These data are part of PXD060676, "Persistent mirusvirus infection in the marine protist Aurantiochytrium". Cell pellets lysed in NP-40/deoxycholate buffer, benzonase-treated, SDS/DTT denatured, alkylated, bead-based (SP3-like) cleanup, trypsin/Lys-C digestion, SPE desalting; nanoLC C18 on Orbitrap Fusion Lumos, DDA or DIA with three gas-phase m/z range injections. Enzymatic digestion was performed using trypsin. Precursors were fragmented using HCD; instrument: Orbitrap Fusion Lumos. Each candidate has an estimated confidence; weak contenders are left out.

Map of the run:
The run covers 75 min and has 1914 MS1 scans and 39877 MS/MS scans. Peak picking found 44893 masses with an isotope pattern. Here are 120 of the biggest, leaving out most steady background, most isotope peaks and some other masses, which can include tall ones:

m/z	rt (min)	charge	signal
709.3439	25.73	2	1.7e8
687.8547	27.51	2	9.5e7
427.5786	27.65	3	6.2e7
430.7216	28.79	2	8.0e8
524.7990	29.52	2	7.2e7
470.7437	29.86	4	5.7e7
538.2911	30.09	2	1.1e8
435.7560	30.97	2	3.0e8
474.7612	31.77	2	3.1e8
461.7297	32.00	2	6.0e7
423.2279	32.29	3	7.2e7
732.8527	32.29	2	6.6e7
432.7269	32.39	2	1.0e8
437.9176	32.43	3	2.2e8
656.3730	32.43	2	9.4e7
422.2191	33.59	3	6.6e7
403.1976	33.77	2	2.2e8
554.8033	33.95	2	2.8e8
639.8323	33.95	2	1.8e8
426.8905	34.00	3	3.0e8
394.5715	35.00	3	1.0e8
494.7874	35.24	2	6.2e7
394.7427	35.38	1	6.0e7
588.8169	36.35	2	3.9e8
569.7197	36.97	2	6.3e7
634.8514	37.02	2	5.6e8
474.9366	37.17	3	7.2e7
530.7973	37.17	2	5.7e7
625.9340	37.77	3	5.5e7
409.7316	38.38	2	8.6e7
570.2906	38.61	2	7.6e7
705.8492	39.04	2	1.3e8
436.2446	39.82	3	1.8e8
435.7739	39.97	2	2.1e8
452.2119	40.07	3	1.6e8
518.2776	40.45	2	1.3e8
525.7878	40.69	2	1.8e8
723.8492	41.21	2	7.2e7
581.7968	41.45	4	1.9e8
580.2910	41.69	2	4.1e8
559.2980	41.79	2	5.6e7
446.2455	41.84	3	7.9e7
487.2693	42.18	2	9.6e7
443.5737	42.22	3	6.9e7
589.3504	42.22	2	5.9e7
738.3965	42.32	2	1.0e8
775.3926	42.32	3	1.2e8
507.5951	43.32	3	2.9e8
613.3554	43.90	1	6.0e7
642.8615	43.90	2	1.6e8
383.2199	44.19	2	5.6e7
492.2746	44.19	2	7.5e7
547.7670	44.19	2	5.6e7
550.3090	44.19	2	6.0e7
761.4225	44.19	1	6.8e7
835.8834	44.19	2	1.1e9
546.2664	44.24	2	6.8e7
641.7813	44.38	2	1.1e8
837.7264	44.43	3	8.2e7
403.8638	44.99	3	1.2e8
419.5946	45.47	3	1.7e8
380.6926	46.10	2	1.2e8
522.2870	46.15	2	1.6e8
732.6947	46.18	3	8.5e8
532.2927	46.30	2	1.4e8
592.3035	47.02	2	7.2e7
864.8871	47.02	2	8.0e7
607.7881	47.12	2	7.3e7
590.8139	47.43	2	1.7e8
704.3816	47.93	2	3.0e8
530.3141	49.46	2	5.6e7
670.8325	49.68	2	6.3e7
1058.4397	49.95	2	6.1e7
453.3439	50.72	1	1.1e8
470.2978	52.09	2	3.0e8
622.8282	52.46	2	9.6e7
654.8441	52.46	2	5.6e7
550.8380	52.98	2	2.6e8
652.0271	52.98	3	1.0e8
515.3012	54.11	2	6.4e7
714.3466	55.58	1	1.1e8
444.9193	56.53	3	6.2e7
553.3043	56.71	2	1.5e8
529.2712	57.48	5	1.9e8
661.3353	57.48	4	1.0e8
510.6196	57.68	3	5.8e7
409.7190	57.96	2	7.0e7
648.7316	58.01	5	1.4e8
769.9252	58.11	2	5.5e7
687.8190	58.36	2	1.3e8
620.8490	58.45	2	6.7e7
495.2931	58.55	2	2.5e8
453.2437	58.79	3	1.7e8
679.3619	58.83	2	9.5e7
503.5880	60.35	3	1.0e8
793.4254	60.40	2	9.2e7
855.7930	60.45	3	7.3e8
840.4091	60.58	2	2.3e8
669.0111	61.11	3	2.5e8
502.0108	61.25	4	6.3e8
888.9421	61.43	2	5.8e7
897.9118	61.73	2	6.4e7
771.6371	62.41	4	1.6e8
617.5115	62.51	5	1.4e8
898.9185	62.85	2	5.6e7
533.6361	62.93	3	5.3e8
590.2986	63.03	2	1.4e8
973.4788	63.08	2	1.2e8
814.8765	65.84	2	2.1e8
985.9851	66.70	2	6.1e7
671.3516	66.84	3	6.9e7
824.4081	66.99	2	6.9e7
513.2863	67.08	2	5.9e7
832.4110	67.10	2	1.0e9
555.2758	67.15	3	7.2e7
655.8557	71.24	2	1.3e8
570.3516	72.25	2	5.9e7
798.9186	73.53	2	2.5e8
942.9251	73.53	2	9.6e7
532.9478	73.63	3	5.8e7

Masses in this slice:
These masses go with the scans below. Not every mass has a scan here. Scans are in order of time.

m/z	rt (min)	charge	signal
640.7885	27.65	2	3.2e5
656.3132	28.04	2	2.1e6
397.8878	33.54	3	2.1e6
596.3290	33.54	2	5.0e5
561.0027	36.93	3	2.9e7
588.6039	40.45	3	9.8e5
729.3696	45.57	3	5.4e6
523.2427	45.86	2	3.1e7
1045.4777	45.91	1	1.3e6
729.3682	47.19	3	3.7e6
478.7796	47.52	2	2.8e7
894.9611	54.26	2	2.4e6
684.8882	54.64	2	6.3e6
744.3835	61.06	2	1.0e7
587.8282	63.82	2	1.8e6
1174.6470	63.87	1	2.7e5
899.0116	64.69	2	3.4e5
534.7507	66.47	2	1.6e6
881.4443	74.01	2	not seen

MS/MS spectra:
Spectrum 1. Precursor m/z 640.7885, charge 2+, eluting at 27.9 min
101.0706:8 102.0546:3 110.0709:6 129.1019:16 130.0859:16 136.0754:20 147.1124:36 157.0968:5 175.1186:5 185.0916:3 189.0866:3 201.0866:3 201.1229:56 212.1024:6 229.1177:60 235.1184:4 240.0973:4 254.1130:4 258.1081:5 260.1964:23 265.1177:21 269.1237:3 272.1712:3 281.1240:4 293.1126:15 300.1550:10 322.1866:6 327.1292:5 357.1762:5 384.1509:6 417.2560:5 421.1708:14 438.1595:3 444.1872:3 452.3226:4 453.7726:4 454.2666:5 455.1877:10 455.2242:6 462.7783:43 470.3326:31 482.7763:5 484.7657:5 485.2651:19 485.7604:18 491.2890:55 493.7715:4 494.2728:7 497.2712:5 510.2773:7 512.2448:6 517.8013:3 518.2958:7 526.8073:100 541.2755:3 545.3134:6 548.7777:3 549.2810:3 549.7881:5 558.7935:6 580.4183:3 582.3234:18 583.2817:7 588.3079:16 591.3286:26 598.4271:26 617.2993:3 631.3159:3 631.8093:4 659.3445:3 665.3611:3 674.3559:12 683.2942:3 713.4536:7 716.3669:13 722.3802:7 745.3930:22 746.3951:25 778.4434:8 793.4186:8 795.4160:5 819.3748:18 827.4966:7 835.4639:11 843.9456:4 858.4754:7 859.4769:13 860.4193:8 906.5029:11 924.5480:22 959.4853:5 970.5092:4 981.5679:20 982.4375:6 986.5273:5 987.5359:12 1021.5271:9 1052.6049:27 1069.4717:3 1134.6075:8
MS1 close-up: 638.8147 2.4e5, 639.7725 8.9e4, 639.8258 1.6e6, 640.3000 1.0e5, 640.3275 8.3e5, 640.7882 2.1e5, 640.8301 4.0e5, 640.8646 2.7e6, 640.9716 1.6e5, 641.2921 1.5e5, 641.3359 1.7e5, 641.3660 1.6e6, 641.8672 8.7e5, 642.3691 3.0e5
Peak annotations:
- 175.1186: y1
- 588.3079: y5
- 659.3445: y6
- 716.3669: y7
- 819.3748: y8
- 982.4375: y9
- 1069.4717: y10
- 212.1024: b3
- 281.1240: b4-18
- 444.1872: b5-18
- 101.0706: Q immonium
- 136.0754: Y immonium
ID: GGPSYCGAPTSQR (0.90)

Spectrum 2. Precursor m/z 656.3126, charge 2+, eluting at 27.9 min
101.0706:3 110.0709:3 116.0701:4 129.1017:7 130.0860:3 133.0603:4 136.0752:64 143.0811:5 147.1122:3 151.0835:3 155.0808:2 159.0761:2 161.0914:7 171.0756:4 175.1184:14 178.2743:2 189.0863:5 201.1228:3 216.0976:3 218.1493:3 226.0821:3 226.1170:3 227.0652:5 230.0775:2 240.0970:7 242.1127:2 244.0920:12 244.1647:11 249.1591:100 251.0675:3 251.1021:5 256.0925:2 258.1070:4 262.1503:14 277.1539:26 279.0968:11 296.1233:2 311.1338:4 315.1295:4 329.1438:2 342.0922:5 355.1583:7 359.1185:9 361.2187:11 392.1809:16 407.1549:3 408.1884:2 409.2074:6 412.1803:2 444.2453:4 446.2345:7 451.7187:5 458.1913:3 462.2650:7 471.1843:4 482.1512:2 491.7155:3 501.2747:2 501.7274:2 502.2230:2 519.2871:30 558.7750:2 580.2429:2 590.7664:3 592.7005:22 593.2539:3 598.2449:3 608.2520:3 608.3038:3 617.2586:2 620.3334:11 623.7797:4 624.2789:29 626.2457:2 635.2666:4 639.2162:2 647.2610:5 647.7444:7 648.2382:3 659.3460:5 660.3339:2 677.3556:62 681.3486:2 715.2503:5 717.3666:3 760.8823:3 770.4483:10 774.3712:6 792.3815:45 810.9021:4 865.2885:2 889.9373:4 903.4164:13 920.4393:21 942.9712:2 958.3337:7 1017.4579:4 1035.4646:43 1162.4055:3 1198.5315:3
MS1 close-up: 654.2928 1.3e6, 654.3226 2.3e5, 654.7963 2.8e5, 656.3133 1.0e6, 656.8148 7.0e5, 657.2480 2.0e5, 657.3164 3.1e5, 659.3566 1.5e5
Peak annotations: nothing assigned
ID: no peptide assigned

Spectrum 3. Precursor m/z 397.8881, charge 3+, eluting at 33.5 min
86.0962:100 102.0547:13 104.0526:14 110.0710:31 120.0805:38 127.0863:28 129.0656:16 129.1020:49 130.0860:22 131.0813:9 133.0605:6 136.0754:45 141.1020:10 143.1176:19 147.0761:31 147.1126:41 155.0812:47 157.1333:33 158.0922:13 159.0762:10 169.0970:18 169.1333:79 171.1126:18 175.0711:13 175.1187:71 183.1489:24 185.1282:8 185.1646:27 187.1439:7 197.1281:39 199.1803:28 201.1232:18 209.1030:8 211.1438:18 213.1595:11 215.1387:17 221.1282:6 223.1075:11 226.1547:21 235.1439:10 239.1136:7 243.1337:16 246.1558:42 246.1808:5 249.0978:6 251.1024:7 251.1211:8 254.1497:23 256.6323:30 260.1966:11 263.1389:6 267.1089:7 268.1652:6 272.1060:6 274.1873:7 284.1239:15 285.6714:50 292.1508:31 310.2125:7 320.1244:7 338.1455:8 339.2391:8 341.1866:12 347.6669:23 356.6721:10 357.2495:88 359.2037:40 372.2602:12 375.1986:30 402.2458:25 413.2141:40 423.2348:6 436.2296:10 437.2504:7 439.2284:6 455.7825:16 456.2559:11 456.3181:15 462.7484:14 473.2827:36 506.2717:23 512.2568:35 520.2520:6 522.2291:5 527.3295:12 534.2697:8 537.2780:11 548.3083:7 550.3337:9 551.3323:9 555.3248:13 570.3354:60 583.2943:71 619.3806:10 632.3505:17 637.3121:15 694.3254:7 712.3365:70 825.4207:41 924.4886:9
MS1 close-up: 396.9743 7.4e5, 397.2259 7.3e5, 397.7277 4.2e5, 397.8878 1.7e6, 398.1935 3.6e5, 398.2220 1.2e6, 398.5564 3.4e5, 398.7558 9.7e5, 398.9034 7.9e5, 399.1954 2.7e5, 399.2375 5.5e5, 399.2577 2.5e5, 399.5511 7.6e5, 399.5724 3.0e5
Peak annotations:
- 175.1187: y1
- 246.1558: y2
- 375.1986: y3
- 512.2568: y4
- 256.6323: y4^2+
- 583.2943: y5
- 292.1508: y5^2+
- 712.3365: y6
- 356.6721: y6^2+
- 825.4207: y7
- 413.2141: y7^2+
- 924.4886: y8
- 462.7484: y8^2+
- 341.1866: y9^3+
- 171.1126: b2
- 268.1652: b3
- 158.0922: y1-17
- 694.3254: y6-18
- 347.6669: y6-18^2+
- 143.1176: a2
- 254.1497: internal GPV
- 310.2125: internal PVL
- 338.1455: internal EAH
- 86.0962: L/I immonium
- 102.0547: E immonium
- 110.0710: H immonium
ID: LGPVLEAHQ[Deamidated]AR (0.99)

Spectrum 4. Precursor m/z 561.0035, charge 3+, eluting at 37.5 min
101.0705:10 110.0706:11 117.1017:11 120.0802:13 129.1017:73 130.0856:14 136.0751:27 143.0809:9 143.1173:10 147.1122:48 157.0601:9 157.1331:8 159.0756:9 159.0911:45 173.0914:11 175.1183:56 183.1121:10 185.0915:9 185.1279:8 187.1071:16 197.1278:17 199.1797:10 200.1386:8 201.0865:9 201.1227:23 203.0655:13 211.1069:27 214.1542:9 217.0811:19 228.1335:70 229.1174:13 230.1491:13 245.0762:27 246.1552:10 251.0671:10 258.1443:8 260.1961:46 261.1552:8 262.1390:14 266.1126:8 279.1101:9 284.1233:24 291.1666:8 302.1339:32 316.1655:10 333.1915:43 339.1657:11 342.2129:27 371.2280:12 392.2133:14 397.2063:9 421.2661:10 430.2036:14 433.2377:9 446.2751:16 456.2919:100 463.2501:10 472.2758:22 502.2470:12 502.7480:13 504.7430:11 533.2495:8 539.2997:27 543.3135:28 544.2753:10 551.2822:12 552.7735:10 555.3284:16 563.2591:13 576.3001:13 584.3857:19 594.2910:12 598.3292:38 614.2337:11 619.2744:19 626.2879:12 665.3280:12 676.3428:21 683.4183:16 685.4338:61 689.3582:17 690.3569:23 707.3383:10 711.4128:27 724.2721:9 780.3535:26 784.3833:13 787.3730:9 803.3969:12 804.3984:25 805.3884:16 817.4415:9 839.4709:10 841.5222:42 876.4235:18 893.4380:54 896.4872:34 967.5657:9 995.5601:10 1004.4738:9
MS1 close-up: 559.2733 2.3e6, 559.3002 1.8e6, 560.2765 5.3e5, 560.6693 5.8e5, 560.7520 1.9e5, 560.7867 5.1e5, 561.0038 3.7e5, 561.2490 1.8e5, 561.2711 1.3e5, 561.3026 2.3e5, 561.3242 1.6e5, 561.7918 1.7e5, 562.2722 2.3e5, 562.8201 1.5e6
Peak annotations:
- 175.1183: y1
- 456.2919: y4
- 584.3857: y5
- 685.4338: y6
- 841.5222: y8
- 421.2661: y8^2+
- 598.3292: b5
- 711.4128: b6
- 839.4709: b7
- 896.4872: b8
- 995.5601: b9
- 342.2129: y3-17
- 683.4183: a6
- 967.5657: a9
- 258.1443: internal GVT
- 101.0705: Q immonium
ID: VLRDNIQGVTKPAIR isolated at M+1 (0.99)

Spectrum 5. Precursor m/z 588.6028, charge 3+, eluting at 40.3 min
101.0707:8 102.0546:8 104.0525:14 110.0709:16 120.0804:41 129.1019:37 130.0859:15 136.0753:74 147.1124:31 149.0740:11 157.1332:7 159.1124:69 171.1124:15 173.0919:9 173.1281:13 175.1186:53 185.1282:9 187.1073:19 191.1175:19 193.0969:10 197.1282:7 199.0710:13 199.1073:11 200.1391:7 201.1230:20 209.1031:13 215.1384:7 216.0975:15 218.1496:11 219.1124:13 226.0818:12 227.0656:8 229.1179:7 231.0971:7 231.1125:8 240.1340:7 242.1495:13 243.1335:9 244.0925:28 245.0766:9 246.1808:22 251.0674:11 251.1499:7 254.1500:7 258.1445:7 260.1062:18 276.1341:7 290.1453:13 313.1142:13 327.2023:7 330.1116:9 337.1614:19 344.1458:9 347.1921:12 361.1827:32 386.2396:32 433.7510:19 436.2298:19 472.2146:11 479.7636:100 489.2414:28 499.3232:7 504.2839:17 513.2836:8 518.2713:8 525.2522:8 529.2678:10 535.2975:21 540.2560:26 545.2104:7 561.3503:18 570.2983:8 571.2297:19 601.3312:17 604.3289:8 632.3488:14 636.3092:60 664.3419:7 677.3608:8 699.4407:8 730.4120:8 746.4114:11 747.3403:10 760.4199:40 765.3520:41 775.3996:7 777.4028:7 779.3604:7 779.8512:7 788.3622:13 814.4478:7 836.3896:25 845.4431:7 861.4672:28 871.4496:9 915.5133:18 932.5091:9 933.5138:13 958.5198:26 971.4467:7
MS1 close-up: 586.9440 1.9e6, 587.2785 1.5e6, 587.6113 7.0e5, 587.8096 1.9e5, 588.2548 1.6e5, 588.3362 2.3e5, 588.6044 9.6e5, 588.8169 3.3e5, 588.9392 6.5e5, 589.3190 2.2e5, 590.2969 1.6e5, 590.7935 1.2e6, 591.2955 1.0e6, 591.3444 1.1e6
Peak annotations:
- 175.1186: y1
- 290.1453: y2
- 361.1827: y3
- 489.2414: y4
- 636.3092: y5
- 765.3520: y6
- 209.1031: b2
- 337.1614: b3
- 436.2298: b4
- 535.2975: b5
- 664.3419: b6
- 779.3604: b7
- 836.3896: b8
- 472.2146: y4-17
- 747.3403: y6-18
- 518.2713: b5-17
- 327.2023: internal QVV
- 344.1458: internal VED
- 101.0707: Q immonium
- 102.0546: E immonium
- 110.0709: H immonium
- 120.0804: F immonium
- 136.0753: Y immonium
ID: AHQVVEDGYEFQADR (0.99)

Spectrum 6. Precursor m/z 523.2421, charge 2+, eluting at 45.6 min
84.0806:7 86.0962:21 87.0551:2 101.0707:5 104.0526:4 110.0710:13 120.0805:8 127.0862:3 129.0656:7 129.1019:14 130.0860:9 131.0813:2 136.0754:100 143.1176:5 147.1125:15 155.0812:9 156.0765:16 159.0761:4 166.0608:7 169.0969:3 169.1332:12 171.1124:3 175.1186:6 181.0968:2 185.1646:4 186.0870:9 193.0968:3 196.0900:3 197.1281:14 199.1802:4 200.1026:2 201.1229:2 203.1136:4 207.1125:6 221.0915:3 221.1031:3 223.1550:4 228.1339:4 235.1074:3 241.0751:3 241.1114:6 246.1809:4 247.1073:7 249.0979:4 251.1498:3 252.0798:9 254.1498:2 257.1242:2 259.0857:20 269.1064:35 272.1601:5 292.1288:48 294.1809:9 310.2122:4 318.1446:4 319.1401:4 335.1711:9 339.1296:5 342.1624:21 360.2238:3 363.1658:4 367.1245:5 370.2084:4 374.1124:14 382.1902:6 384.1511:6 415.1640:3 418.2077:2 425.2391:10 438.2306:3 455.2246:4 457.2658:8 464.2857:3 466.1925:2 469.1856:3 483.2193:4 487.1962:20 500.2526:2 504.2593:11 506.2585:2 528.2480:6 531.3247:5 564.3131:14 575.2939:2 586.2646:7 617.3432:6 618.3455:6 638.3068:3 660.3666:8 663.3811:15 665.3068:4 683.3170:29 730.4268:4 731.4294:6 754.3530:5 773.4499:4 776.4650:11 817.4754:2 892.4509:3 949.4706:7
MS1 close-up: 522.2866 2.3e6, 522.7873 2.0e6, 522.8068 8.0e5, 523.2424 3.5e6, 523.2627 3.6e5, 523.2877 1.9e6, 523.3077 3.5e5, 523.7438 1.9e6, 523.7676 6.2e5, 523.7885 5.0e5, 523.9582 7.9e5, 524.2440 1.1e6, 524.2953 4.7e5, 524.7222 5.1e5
Peak annotations:
- 156.0765: y1
- 259.0857: y2
- 374.1124: y3
- 487.1962: y4
- 586.2646: y5
- 683.3170: y6
- 342.1624: y6^2+
- 754.3530: y7
- 129.0656: b2
- 292.1288: b3
- 363.1658: b4
- 241.0751: y2-18
- 469.1856: y4-18
- 665.3068: y6-18
- 101.0707: a2
- 335.1711: a4
- 169.0969: internal AP
- 169.1332: internal PV-28
- 193.0968: internal GY-28
- 197.1281: internal PV
- 207.1125: internal YA-28
- 221.0915: internal GY
- 235.1074: internal YA
- 310.2122: internal PVL
- 425.2391: internal PVLD
- 528.2480: internal PVLDC
- 86.0962: L/I immonium
- 110.0710: H immonium
- 136.0754: Y immonium
ID: AGYAPVLDCH (0.99)

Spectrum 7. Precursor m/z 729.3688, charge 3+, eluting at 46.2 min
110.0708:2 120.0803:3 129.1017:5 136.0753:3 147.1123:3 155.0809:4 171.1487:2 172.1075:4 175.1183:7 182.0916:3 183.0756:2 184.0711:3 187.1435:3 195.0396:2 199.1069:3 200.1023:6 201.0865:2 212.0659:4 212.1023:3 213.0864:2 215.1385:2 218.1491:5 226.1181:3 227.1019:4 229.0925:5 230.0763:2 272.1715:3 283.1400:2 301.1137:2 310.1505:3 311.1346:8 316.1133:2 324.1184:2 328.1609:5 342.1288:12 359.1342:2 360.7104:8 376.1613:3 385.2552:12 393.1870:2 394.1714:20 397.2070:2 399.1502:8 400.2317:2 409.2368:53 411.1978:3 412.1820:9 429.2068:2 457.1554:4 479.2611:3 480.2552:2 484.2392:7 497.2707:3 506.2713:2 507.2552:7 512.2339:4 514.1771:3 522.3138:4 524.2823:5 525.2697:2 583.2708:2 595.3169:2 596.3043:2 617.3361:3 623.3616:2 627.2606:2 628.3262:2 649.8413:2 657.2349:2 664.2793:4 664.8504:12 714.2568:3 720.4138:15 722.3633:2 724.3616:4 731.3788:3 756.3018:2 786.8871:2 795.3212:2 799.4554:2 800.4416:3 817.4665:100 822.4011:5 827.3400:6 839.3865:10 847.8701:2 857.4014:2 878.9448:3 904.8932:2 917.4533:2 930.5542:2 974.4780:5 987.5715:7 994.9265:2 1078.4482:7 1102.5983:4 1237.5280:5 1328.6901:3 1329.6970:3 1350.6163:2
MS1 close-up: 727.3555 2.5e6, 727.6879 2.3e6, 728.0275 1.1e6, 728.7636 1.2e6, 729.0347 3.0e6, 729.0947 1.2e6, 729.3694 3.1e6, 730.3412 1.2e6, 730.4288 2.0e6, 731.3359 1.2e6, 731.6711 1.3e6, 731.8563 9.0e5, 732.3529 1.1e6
Peak annotations:
- 175.1183: y1
- 385.2552: y3
- 522.3138: y4
- 623.3616: y5
- 720.4138: y6
- 360.7104: y6^2+
- 817.4665: y7
- 409.2368: y7^2+
- 930.5542: y8
- 987.5715: y9
- 1102.5983: y10
- 1328.6901: y12
- 664.8504: y12^2+
- 722.3633: y13^2+
- 786.8871: y14^2+
- 822.4011: y15^2+
- 878.9448: y16^2+
- 200.1023: b2
- 328.1609: b3
- 429.2068: b4
- 857.4014: b8
- 799.4554: y7-18
- 800.4416: y7-17
- 400.2317: y7-18^2+
- 182.0916: b2-18
- 183.0756: b2-17
- 310.1505: b3-18
- 311.1346: b3-17
- 411.1978: b4-18
- 412.1820: b4-17
- 524.2823: b5-18
- 525.2697: b5-17
- 595.3169: b6-18
- 596.3043: b6-17
- 724.3616: b7-18
- 839.3865: b8-18
- 1237.5280: b12-18
- 1350.6163: b13-18
- 172.1075: a2
- 187.1435: internal TI-28
- 199.1069: internal PT
- 201.0865: internal AE
- 213.0864: internal DP
- 215.1385: internal TI
- 227.1019: internal PE
- 316.1133: internal AED
- 324.1184: internal EDP-18
- 342.1288: internal EDP
- 399.1502: internal PEDG
- 457.1554: internal DPED
- 512.2339: internal PEDGL
- 110.0708: H immonium
- 1329.6970: y12 iso1
ID: QAQTIAEDPEDGLPPTHPIR isolated at M+1 (0.99)

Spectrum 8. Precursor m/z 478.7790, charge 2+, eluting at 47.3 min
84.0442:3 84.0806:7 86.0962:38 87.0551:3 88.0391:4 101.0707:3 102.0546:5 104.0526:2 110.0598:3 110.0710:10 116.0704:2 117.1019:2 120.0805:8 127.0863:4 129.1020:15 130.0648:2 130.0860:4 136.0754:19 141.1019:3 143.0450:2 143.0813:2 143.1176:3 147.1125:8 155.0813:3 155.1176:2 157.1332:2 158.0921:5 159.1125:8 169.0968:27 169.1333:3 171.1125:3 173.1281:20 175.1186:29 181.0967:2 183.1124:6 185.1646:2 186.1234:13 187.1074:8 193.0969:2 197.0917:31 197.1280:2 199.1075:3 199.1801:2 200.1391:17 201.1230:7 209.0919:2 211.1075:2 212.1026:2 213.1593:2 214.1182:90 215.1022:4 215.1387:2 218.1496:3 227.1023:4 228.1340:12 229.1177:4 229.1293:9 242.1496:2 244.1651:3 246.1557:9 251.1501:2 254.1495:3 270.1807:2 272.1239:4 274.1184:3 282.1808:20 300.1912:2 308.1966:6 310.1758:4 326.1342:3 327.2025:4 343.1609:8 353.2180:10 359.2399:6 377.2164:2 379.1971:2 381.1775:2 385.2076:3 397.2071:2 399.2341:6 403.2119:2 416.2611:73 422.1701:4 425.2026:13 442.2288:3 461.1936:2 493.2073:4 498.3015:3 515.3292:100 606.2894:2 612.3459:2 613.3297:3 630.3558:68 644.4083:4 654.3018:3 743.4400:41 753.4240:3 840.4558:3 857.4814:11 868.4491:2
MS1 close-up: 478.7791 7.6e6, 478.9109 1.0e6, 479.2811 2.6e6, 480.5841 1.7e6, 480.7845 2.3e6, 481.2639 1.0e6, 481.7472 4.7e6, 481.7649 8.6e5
Peak annotations:
- 175.1186: y1
- 246.1557: y2
- 359.2399: y3
- 416.2611: y4
- 515.3292: y5
- 630.3558: y6
- 743.4400: y7
- 857.4814: y8
- 214.1182: b2
- 327.2025: b3
- 442.2288: b4
- 158.0921: y1-17
- 229.1293: y2-17
- 399.2341: y4-17
- 498.3015: y5-17
- 612.3459: y6-18
- 613.3297: y6-17
- 840.4558: y8-17
- 197.0917: b2-17
- 310.1758: b3-17
- 425.2026: b4-17
- 186.1234: a2
- 143.1176: internal GL-28
- 171.1125: internal GL
- 187.1074: internal DV-28
- 200.1391: internal NL-28
- 201.1230: internal LD-28
- 215.1022: internal DV
- 228.1340: internal NL
- 229.1177: internal LD
- 242.1496: internal GLA
- 270.1807: internal VGL
- 272.1239: internal DVG
- 343.1609: internal NLD
- 385.2076: internal LDVG
- 86.0962: L/I immonium
- 87.0551: N immonium
- 88.0391: D immonium
ID: VNLDVGLAR (0.99)

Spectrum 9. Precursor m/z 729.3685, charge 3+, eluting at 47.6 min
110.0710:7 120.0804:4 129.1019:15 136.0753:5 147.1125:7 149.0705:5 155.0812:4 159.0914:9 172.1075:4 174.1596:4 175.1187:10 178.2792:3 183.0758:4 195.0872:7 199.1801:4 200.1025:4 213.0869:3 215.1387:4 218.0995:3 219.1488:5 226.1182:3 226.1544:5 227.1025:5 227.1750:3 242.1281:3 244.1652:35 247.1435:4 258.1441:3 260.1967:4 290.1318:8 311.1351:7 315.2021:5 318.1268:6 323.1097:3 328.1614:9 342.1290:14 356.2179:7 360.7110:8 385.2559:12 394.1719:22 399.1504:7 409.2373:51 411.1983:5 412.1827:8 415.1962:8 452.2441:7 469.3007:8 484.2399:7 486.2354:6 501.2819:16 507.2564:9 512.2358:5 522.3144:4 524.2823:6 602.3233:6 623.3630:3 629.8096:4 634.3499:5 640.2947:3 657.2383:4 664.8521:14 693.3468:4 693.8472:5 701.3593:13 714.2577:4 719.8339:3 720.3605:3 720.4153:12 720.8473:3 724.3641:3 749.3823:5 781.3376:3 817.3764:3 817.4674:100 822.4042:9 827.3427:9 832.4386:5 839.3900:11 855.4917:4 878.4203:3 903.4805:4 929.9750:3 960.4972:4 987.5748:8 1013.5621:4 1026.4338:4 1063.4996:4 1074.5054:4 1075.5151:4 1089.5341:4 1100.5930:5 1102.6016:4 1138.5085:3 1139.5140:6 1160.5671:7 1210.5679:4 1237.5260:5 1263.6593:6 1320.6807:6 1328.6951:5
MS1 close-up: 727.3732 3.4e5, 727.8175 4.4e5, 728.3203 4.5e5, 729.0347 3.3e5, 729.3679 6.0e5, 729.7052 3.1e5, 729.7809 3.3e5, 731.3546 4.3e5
Peak annotations:
- 175.1187: y1
- 385.2559: y3
- 522.3144: y4
- 623.3630: y5
- 720.4153: y6
- 360.7110: y6^2+
- 817.4674: y7
- 409.2373: y7^2+
- 987.5748: y9
- 1102.6016: y10
- 1328.6951: y12
- 664.8521: y12^2+
- 822.4042: y15^2+
- 200.1025: b2
- 328.1614: b3
- 183.0758: b2-17
- 311.1351: b3-17
- 411.1983: b4-18
- 412.1827: b4-17
- 524.2823: b5-18
- 724.3641: b7-18
- 839.3900: b8-18
- 1237.5260: b12-18
- 172.1075: a2
- 213.0869: internal DP
- 215.1387: internal TI
- 227.1025: internal PE
- 342.1290: internal EDP
- 399.1504: internal PEDG
- 512.2358: internal PEDGL
- 110.0710: H immonium
ID: QAQTIAEDPEDGLPPTHPIR isolated at M+1 (0.99)

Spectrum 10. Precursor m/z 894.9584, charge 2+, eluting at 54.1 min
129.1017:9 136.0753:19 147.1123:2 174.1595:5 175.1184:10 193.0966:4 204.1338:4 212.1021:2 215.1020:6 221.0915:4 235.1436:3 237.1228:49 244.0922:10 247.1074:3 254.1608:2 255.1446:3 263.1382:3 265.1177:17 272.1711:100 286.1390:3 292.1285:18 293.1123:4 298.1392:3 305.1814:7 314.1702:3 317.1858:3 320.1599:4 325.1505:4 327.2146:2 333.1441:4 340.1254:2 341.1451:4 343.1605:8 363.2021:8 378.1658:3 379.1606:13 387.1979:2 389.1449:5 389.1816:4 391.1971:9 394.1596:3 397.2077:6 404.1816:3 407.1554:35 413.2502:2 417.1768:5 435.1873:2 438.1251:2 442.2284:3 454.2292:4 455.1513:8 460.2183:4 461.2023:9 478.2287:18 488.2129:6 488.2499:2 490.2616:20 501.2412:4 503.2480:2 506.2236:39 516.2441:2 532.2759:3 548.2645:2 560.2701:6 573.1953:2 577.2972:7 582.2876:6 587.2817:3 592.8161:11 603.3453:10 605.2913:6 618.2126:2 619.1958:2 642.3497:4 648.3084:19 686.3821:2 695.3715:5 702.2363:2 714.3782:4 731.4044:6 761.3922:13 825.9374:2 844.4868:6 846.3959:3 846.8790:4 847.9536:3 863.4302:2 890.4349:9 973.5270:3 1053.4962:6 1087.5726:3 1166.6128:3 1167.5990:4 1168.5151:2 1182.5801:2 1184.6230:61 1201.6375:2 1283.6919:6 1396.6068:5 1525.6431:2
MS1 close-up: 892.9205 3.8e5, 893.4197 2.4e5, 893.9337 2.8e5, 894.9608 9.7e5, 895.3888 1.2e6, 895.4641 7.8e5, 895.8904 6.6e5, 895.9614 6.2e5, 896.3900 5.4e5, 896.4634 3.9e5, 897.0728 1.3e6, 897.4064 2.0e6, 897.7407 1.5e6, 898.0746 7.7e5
Peak annotations:
- 147.1123: y1
- 204.1338: y2
- 305.1814: y3
- 490.2616: y5
- 603.3453: y6
- 731.4044: y7
- 844.4868: y8
- 973.5270: y9
- 1087.5726: y10
- 1184.6230: y11
- 592.8161: y11^2+
- 1283.6919: y12
- 642.3497: y12^2+
- 215.1020: b2
- 286.1390: b3
- 343.1605: b4
- 506.2236: b5
- 605.2913: b6
- 129.1017: y1-18
- 714.3782: y7-17
- 1166.6128: y11-18
- 1167.5990: y11-17
- 325.1505: b4-18
- 488.2129: b5-18
- 587.2817: b6-18
- 478.2287: a5
- 577.2972: a6
- 244.0922: internal DAG
- 292.1285: internal AGY
- 320.1599: internal GYV
- 341.1451: internal PNE
- 391.1971: internal AGYV
- 407.1554: internal DAGY
- 454.2292: internal PNEL
- 582.2876: internal PNELQ
- 695.3715: internal PNELQI
- 136.0753: Y immonium
ID: VDAGYVPNELQIGQTGK (0.99)

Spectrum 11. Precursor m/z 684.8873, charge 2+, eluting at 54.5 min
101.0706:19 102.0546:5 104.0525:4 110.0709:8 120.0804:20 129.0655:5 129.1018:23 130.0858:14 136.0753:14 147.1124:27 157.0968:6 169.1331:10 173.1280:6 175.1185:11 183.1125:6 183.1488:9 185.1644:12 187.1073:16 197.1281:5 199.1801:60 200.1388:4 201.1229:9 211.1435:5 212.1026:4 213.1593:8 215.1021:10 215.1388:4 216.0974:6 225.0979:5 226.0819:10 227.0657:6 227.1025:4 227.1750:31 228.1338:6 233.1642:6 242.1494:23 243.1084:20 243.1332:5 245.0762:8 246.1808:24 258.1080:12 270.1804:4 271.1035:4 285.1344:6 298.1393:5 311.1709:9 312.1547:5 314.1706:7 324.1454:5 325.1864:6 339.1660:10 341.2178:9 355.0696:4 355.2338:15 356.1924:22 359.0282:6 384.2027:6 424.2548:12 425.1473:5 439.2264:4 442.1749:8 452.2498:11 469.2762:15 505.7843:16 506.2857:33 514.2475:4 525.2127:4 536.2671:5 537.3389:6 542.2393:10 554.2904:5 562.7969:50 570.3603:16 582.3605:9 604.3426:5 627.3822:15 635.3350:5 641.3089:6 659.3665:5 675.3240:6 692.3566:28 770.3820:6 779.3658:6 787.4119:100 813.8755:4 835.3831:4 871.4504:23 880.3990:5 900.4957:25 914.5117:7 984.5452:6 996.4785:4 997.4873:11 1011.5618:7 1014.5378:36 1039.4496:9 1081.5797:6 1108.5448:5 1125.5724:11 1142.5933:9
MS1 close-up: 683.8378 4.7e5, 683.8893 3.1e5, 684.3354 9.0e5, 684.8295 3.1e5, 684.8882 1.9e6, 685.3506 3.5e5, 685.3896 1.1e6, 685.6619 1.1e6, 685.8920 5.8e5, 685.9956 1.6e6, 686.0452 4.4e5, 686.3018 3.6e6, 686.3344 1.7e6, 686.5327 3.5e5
Peak annotations:
- 147.1124: y1
- 246.1808: y2
- 570.3603: y5
- 627.3822: y6
- 787.4119: y8
- 900.4957: y9
- 1014.5378: y10
- 1142.5933: y11
- 227.1750: b2
- 355.2338: b3
- 469.2762: b4
- 582.3605: b5
- 129.1018: y1-18
- 130.0858: y1-17
- 770.3820: y8-17
- 1125.5724: y11-17
- 452.2498: b4-17
- 199.1801: a2
- 212.1026: internal GGP
- 325.1864: internal PNI
- 356.1924: internal LQN
- 424.2548: internal PNIV
- 101.0706: Q immonium
ID: ILQNLCGGPNIVK (0.99)

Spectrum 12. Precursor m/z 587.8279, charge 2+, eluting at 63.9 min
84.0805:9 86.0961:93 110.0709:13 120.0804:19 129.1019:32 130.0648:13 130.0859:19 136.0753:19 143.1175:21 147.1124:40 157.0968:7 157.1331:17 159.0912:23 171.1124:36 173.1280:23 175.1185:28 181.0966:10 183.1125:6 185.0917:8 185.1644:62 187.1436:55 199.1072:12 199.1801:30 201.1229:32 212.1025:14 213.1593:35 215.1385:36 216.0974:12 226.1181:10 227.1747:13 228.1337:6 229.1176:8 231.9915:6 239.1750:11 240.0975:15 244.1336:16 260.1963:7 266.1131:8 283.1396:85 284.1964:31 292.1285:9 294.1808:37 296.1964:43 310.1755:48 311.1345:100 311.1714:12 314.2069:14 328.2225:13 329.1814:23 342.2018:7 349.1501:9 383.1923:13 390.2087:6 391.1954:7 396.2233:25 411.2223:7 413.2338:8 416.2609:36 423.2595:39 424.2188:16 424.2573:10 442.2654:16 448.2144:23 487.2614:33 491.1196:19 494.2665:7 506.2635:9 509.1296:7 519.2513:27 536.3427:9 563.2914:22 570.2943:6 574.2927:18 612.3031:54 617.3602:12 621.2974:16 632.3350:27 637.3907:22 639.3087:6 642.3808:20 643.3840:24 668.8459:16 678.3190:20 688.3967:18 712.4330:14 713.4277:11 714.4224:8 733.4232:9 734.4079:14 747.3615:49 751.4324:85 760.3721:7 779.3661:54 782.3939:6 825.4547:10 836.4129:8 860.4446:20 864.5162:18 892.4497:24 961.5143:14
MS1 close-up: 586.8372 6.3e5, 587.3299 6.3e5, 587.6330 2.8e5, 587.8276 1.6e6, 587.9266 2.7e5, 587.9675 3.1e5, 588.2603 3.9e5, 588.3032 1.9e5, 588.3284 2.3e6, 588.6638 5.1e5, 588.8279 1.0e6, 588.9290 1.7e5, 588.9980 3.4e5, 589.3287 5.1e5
Peak annotations:
- 147.1124: y1
- 310.1755: y2
- 423.2595: y3
- 536.3427: y4
- 751.4324: y6
- 864.5162: y7
- 311.1345: b2
- 424.2188: b3
- 639.3087: b5
- 129.1019: y1-18
- 130.0859: y1-17
- 733.4232: y6-18
- 734.4079: y6-17
- 621.2974: b5-18
- 283.1396: a2
- 396.2233: a3
- 311.1714: internal LSQ-18
- 329.1814: internal LSQ
- 442.2654: internal LSQI
- 84.0805: K-17 immonium
- 86.0961: L/I immonium
- 120.0804: F immonium
- 136.0753: Y immonium
ID: YFLSQILYK (0.99)

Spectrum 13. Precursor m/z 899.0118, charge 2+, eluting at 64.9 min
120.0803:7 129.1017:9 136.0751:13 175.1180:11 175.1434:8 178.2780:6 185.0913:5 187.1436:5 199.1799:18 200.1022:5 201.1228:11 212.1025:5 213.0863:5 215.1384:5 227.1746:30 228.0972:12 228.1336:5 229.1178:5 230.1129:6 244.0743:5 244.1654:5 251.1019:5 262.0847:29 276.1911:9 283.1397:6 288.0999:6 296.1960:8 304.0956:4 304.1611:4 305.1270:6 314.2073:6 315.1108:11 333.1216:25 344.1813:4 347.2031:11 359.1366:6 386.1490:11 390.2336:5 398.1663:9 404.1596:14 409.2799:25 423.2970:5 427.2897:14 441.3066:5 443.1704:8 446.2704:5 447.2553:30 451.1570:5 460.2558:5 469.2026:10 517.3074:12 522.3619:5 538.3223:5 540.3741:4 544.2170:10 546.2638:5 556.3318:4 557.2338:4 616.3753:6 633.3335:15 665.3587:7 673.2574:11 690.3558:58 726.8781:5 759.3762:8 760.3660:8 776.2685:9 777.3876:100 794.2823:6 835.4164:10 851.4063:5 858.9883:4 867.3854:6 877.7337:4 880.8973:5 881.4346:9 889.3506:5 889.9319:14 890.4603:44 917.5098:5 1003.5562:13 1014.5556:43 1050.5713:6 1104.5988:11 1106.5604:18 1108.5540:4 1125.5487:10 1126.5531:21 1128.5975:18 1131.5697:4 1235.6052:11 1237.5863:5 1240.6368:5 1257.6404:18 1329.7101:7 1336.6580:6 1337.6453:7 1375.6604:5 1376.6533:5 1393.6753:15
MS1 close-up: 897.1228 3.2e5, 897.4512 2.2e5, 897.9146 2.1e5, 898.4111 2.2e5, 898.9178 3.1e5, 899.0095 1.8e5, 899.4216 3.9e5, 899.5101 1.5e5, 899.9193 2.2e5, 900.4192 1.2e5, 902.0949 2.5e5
Peak annotations:
- 175.1180: y1
- 347.2031: y3
- 446.2704: y4
- 517.3074: y5
- 616.3753: y6
- 917.5098: y9
- 1014.5556: y10
- 1128.5975: y11
- 1257.6404: y12
- 227.1746: b2
- 427.2897: b4
- 540.3741: b5
- 409.2799: b4-18
- 522.3619: b5-18
- 199.1799: a2
- 296.1960: internal IVT-18
- 314.2073: internal IVT
- 344.1813: internal TIE
ID: IIVTIENPSDVVAVTAR (0.99)

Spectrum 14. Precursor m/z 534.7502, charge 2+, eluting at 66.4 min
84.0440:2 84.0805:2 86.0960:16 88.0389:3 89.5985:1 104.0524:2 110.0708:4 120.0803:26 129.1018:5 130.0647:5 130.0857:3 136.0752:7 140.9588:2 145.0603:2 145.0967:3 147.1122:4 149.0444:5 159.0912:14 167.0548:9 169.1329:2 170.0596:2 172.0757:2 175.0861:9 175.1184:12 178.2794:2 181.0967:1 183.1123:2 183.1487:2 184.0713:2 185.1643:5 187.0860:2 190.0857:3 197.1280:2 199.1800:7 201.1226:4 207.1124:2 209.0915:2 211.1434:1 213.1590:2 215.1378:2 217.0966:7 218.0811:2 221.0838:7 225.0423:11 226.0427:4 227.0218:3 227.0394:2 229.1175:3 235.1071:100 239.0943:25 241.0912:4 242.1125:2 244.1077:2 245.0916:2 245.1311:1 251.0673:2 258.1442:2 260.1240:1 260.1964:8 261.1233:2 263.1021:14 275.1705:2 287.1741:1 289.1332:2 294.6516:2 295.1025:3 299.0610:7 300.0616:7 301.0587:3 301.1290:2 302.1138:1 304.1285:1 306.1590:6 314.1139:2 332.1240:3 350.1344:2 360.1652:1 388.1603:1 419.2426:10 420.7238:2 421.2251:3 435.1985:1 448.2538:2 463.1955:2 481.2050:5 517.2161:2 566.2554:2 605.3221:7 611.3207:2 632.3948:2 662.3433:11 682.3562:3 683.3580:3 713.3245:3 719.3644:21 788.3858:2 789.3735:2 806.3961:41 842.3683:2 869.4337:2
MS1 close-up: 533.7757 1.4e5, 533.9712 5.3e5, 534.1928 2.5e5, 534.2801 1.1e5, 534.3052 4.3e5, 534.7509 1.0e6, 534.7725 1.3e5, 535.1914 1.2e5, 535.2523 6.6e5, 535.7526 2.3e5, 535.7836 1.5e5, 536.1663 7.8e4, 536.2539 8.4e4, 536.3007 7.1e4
Peak annotations:
- 175.1184: y1
- 306.1590: y2
- 419.2426: y3
- 605.3221: y4
- 662.3433: y5
- 719.3644: y6
- 806.3961: y7
- 263.1021: b2
- 350.1344: b3
- 289.1332: y2-17
- 294.6516: y4-17^2+
- 788.3858: y7-18
- 789.3735: y7-17
- 245.0916: b2-18
- 332.1240: b3-18
- 88.0389: a1
- 235.1071: a2
- 145.0603: internal SG
- 244.1077: internal GW
- 245.1311: internal LM
- 301.1290: internal GGW
- 388.1603: internal SGGW
- 86.0960: L/I immonium
- 104.0524: M immonium
- 120.0803: F immonium
- 159.0912: W immonium
ID: DFSGGWLMR (0.99)

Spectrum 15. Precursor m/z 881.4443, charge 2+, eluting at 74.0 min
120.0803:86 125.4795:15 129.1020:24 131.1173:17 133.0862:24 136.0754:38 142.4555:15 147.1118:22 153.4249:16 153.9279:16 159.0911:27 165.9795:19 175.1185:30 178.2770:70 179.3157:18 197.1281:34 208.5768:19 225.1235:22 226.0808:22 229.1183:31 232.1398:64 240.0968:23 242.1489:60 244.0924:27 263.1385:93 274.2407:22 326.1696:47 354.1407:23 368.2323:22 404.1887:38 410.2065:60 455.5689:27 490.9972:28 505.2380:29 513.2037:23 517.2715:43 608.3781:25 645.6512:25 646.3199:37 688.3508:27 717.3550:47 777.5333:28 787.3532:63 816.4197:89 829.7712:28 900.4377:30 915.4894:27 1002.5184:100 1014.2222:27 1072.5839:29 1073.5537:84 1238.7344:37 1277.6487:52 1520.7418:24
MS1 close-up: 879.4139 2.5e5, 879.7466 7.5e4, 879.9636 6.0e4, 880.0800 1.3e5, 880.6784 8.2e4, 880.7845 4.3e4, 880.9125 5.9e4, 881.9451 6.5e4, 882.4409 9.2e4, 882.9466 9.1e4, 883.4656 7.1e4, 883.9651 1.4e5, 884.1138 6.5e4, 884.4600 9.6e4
Peak annotations: nothing assigned
ID: no reliable match

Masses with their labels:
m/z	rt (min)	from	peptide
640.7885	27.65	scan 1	GGPSYCGAPTSQR
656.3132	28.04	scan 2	unlabelled
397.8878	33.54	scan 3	LGPVLEAHQ[Deamidated]AR
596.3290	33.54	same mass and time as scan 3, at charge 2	LGPVLEAHQ[Deamidated]AR
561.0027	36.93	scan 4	VLRDNIQGVTKPAIR isolated at M+1
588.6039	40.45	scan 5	AHQVVEDGYEFQADR
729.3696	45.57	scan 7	QAQTIAEDPEDGLPPTHPIR isolated at M+1
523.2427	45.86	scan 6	AGYAPVLDCH
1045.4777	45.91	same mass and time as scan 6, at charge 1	AGYAPVLDCH
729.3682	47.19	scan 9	QAQTIAEDPEDGLPPTHPIR isolated at M+1
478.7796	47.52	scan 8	VNLDVGLAR
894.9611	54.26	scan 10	VDAGYVPNELQIGQTGK
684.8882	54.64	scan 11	ILQNLCGGPNIVK
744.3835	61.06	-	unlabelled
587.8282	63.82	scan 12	YFLSQILYK
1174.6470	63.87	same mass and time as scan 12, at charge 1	YFLSQILYK
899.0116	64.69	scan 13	IIVTIENPSDVVAVTAR
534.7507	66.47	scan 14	DFSGGWLMR
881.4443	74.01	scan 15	unlabelled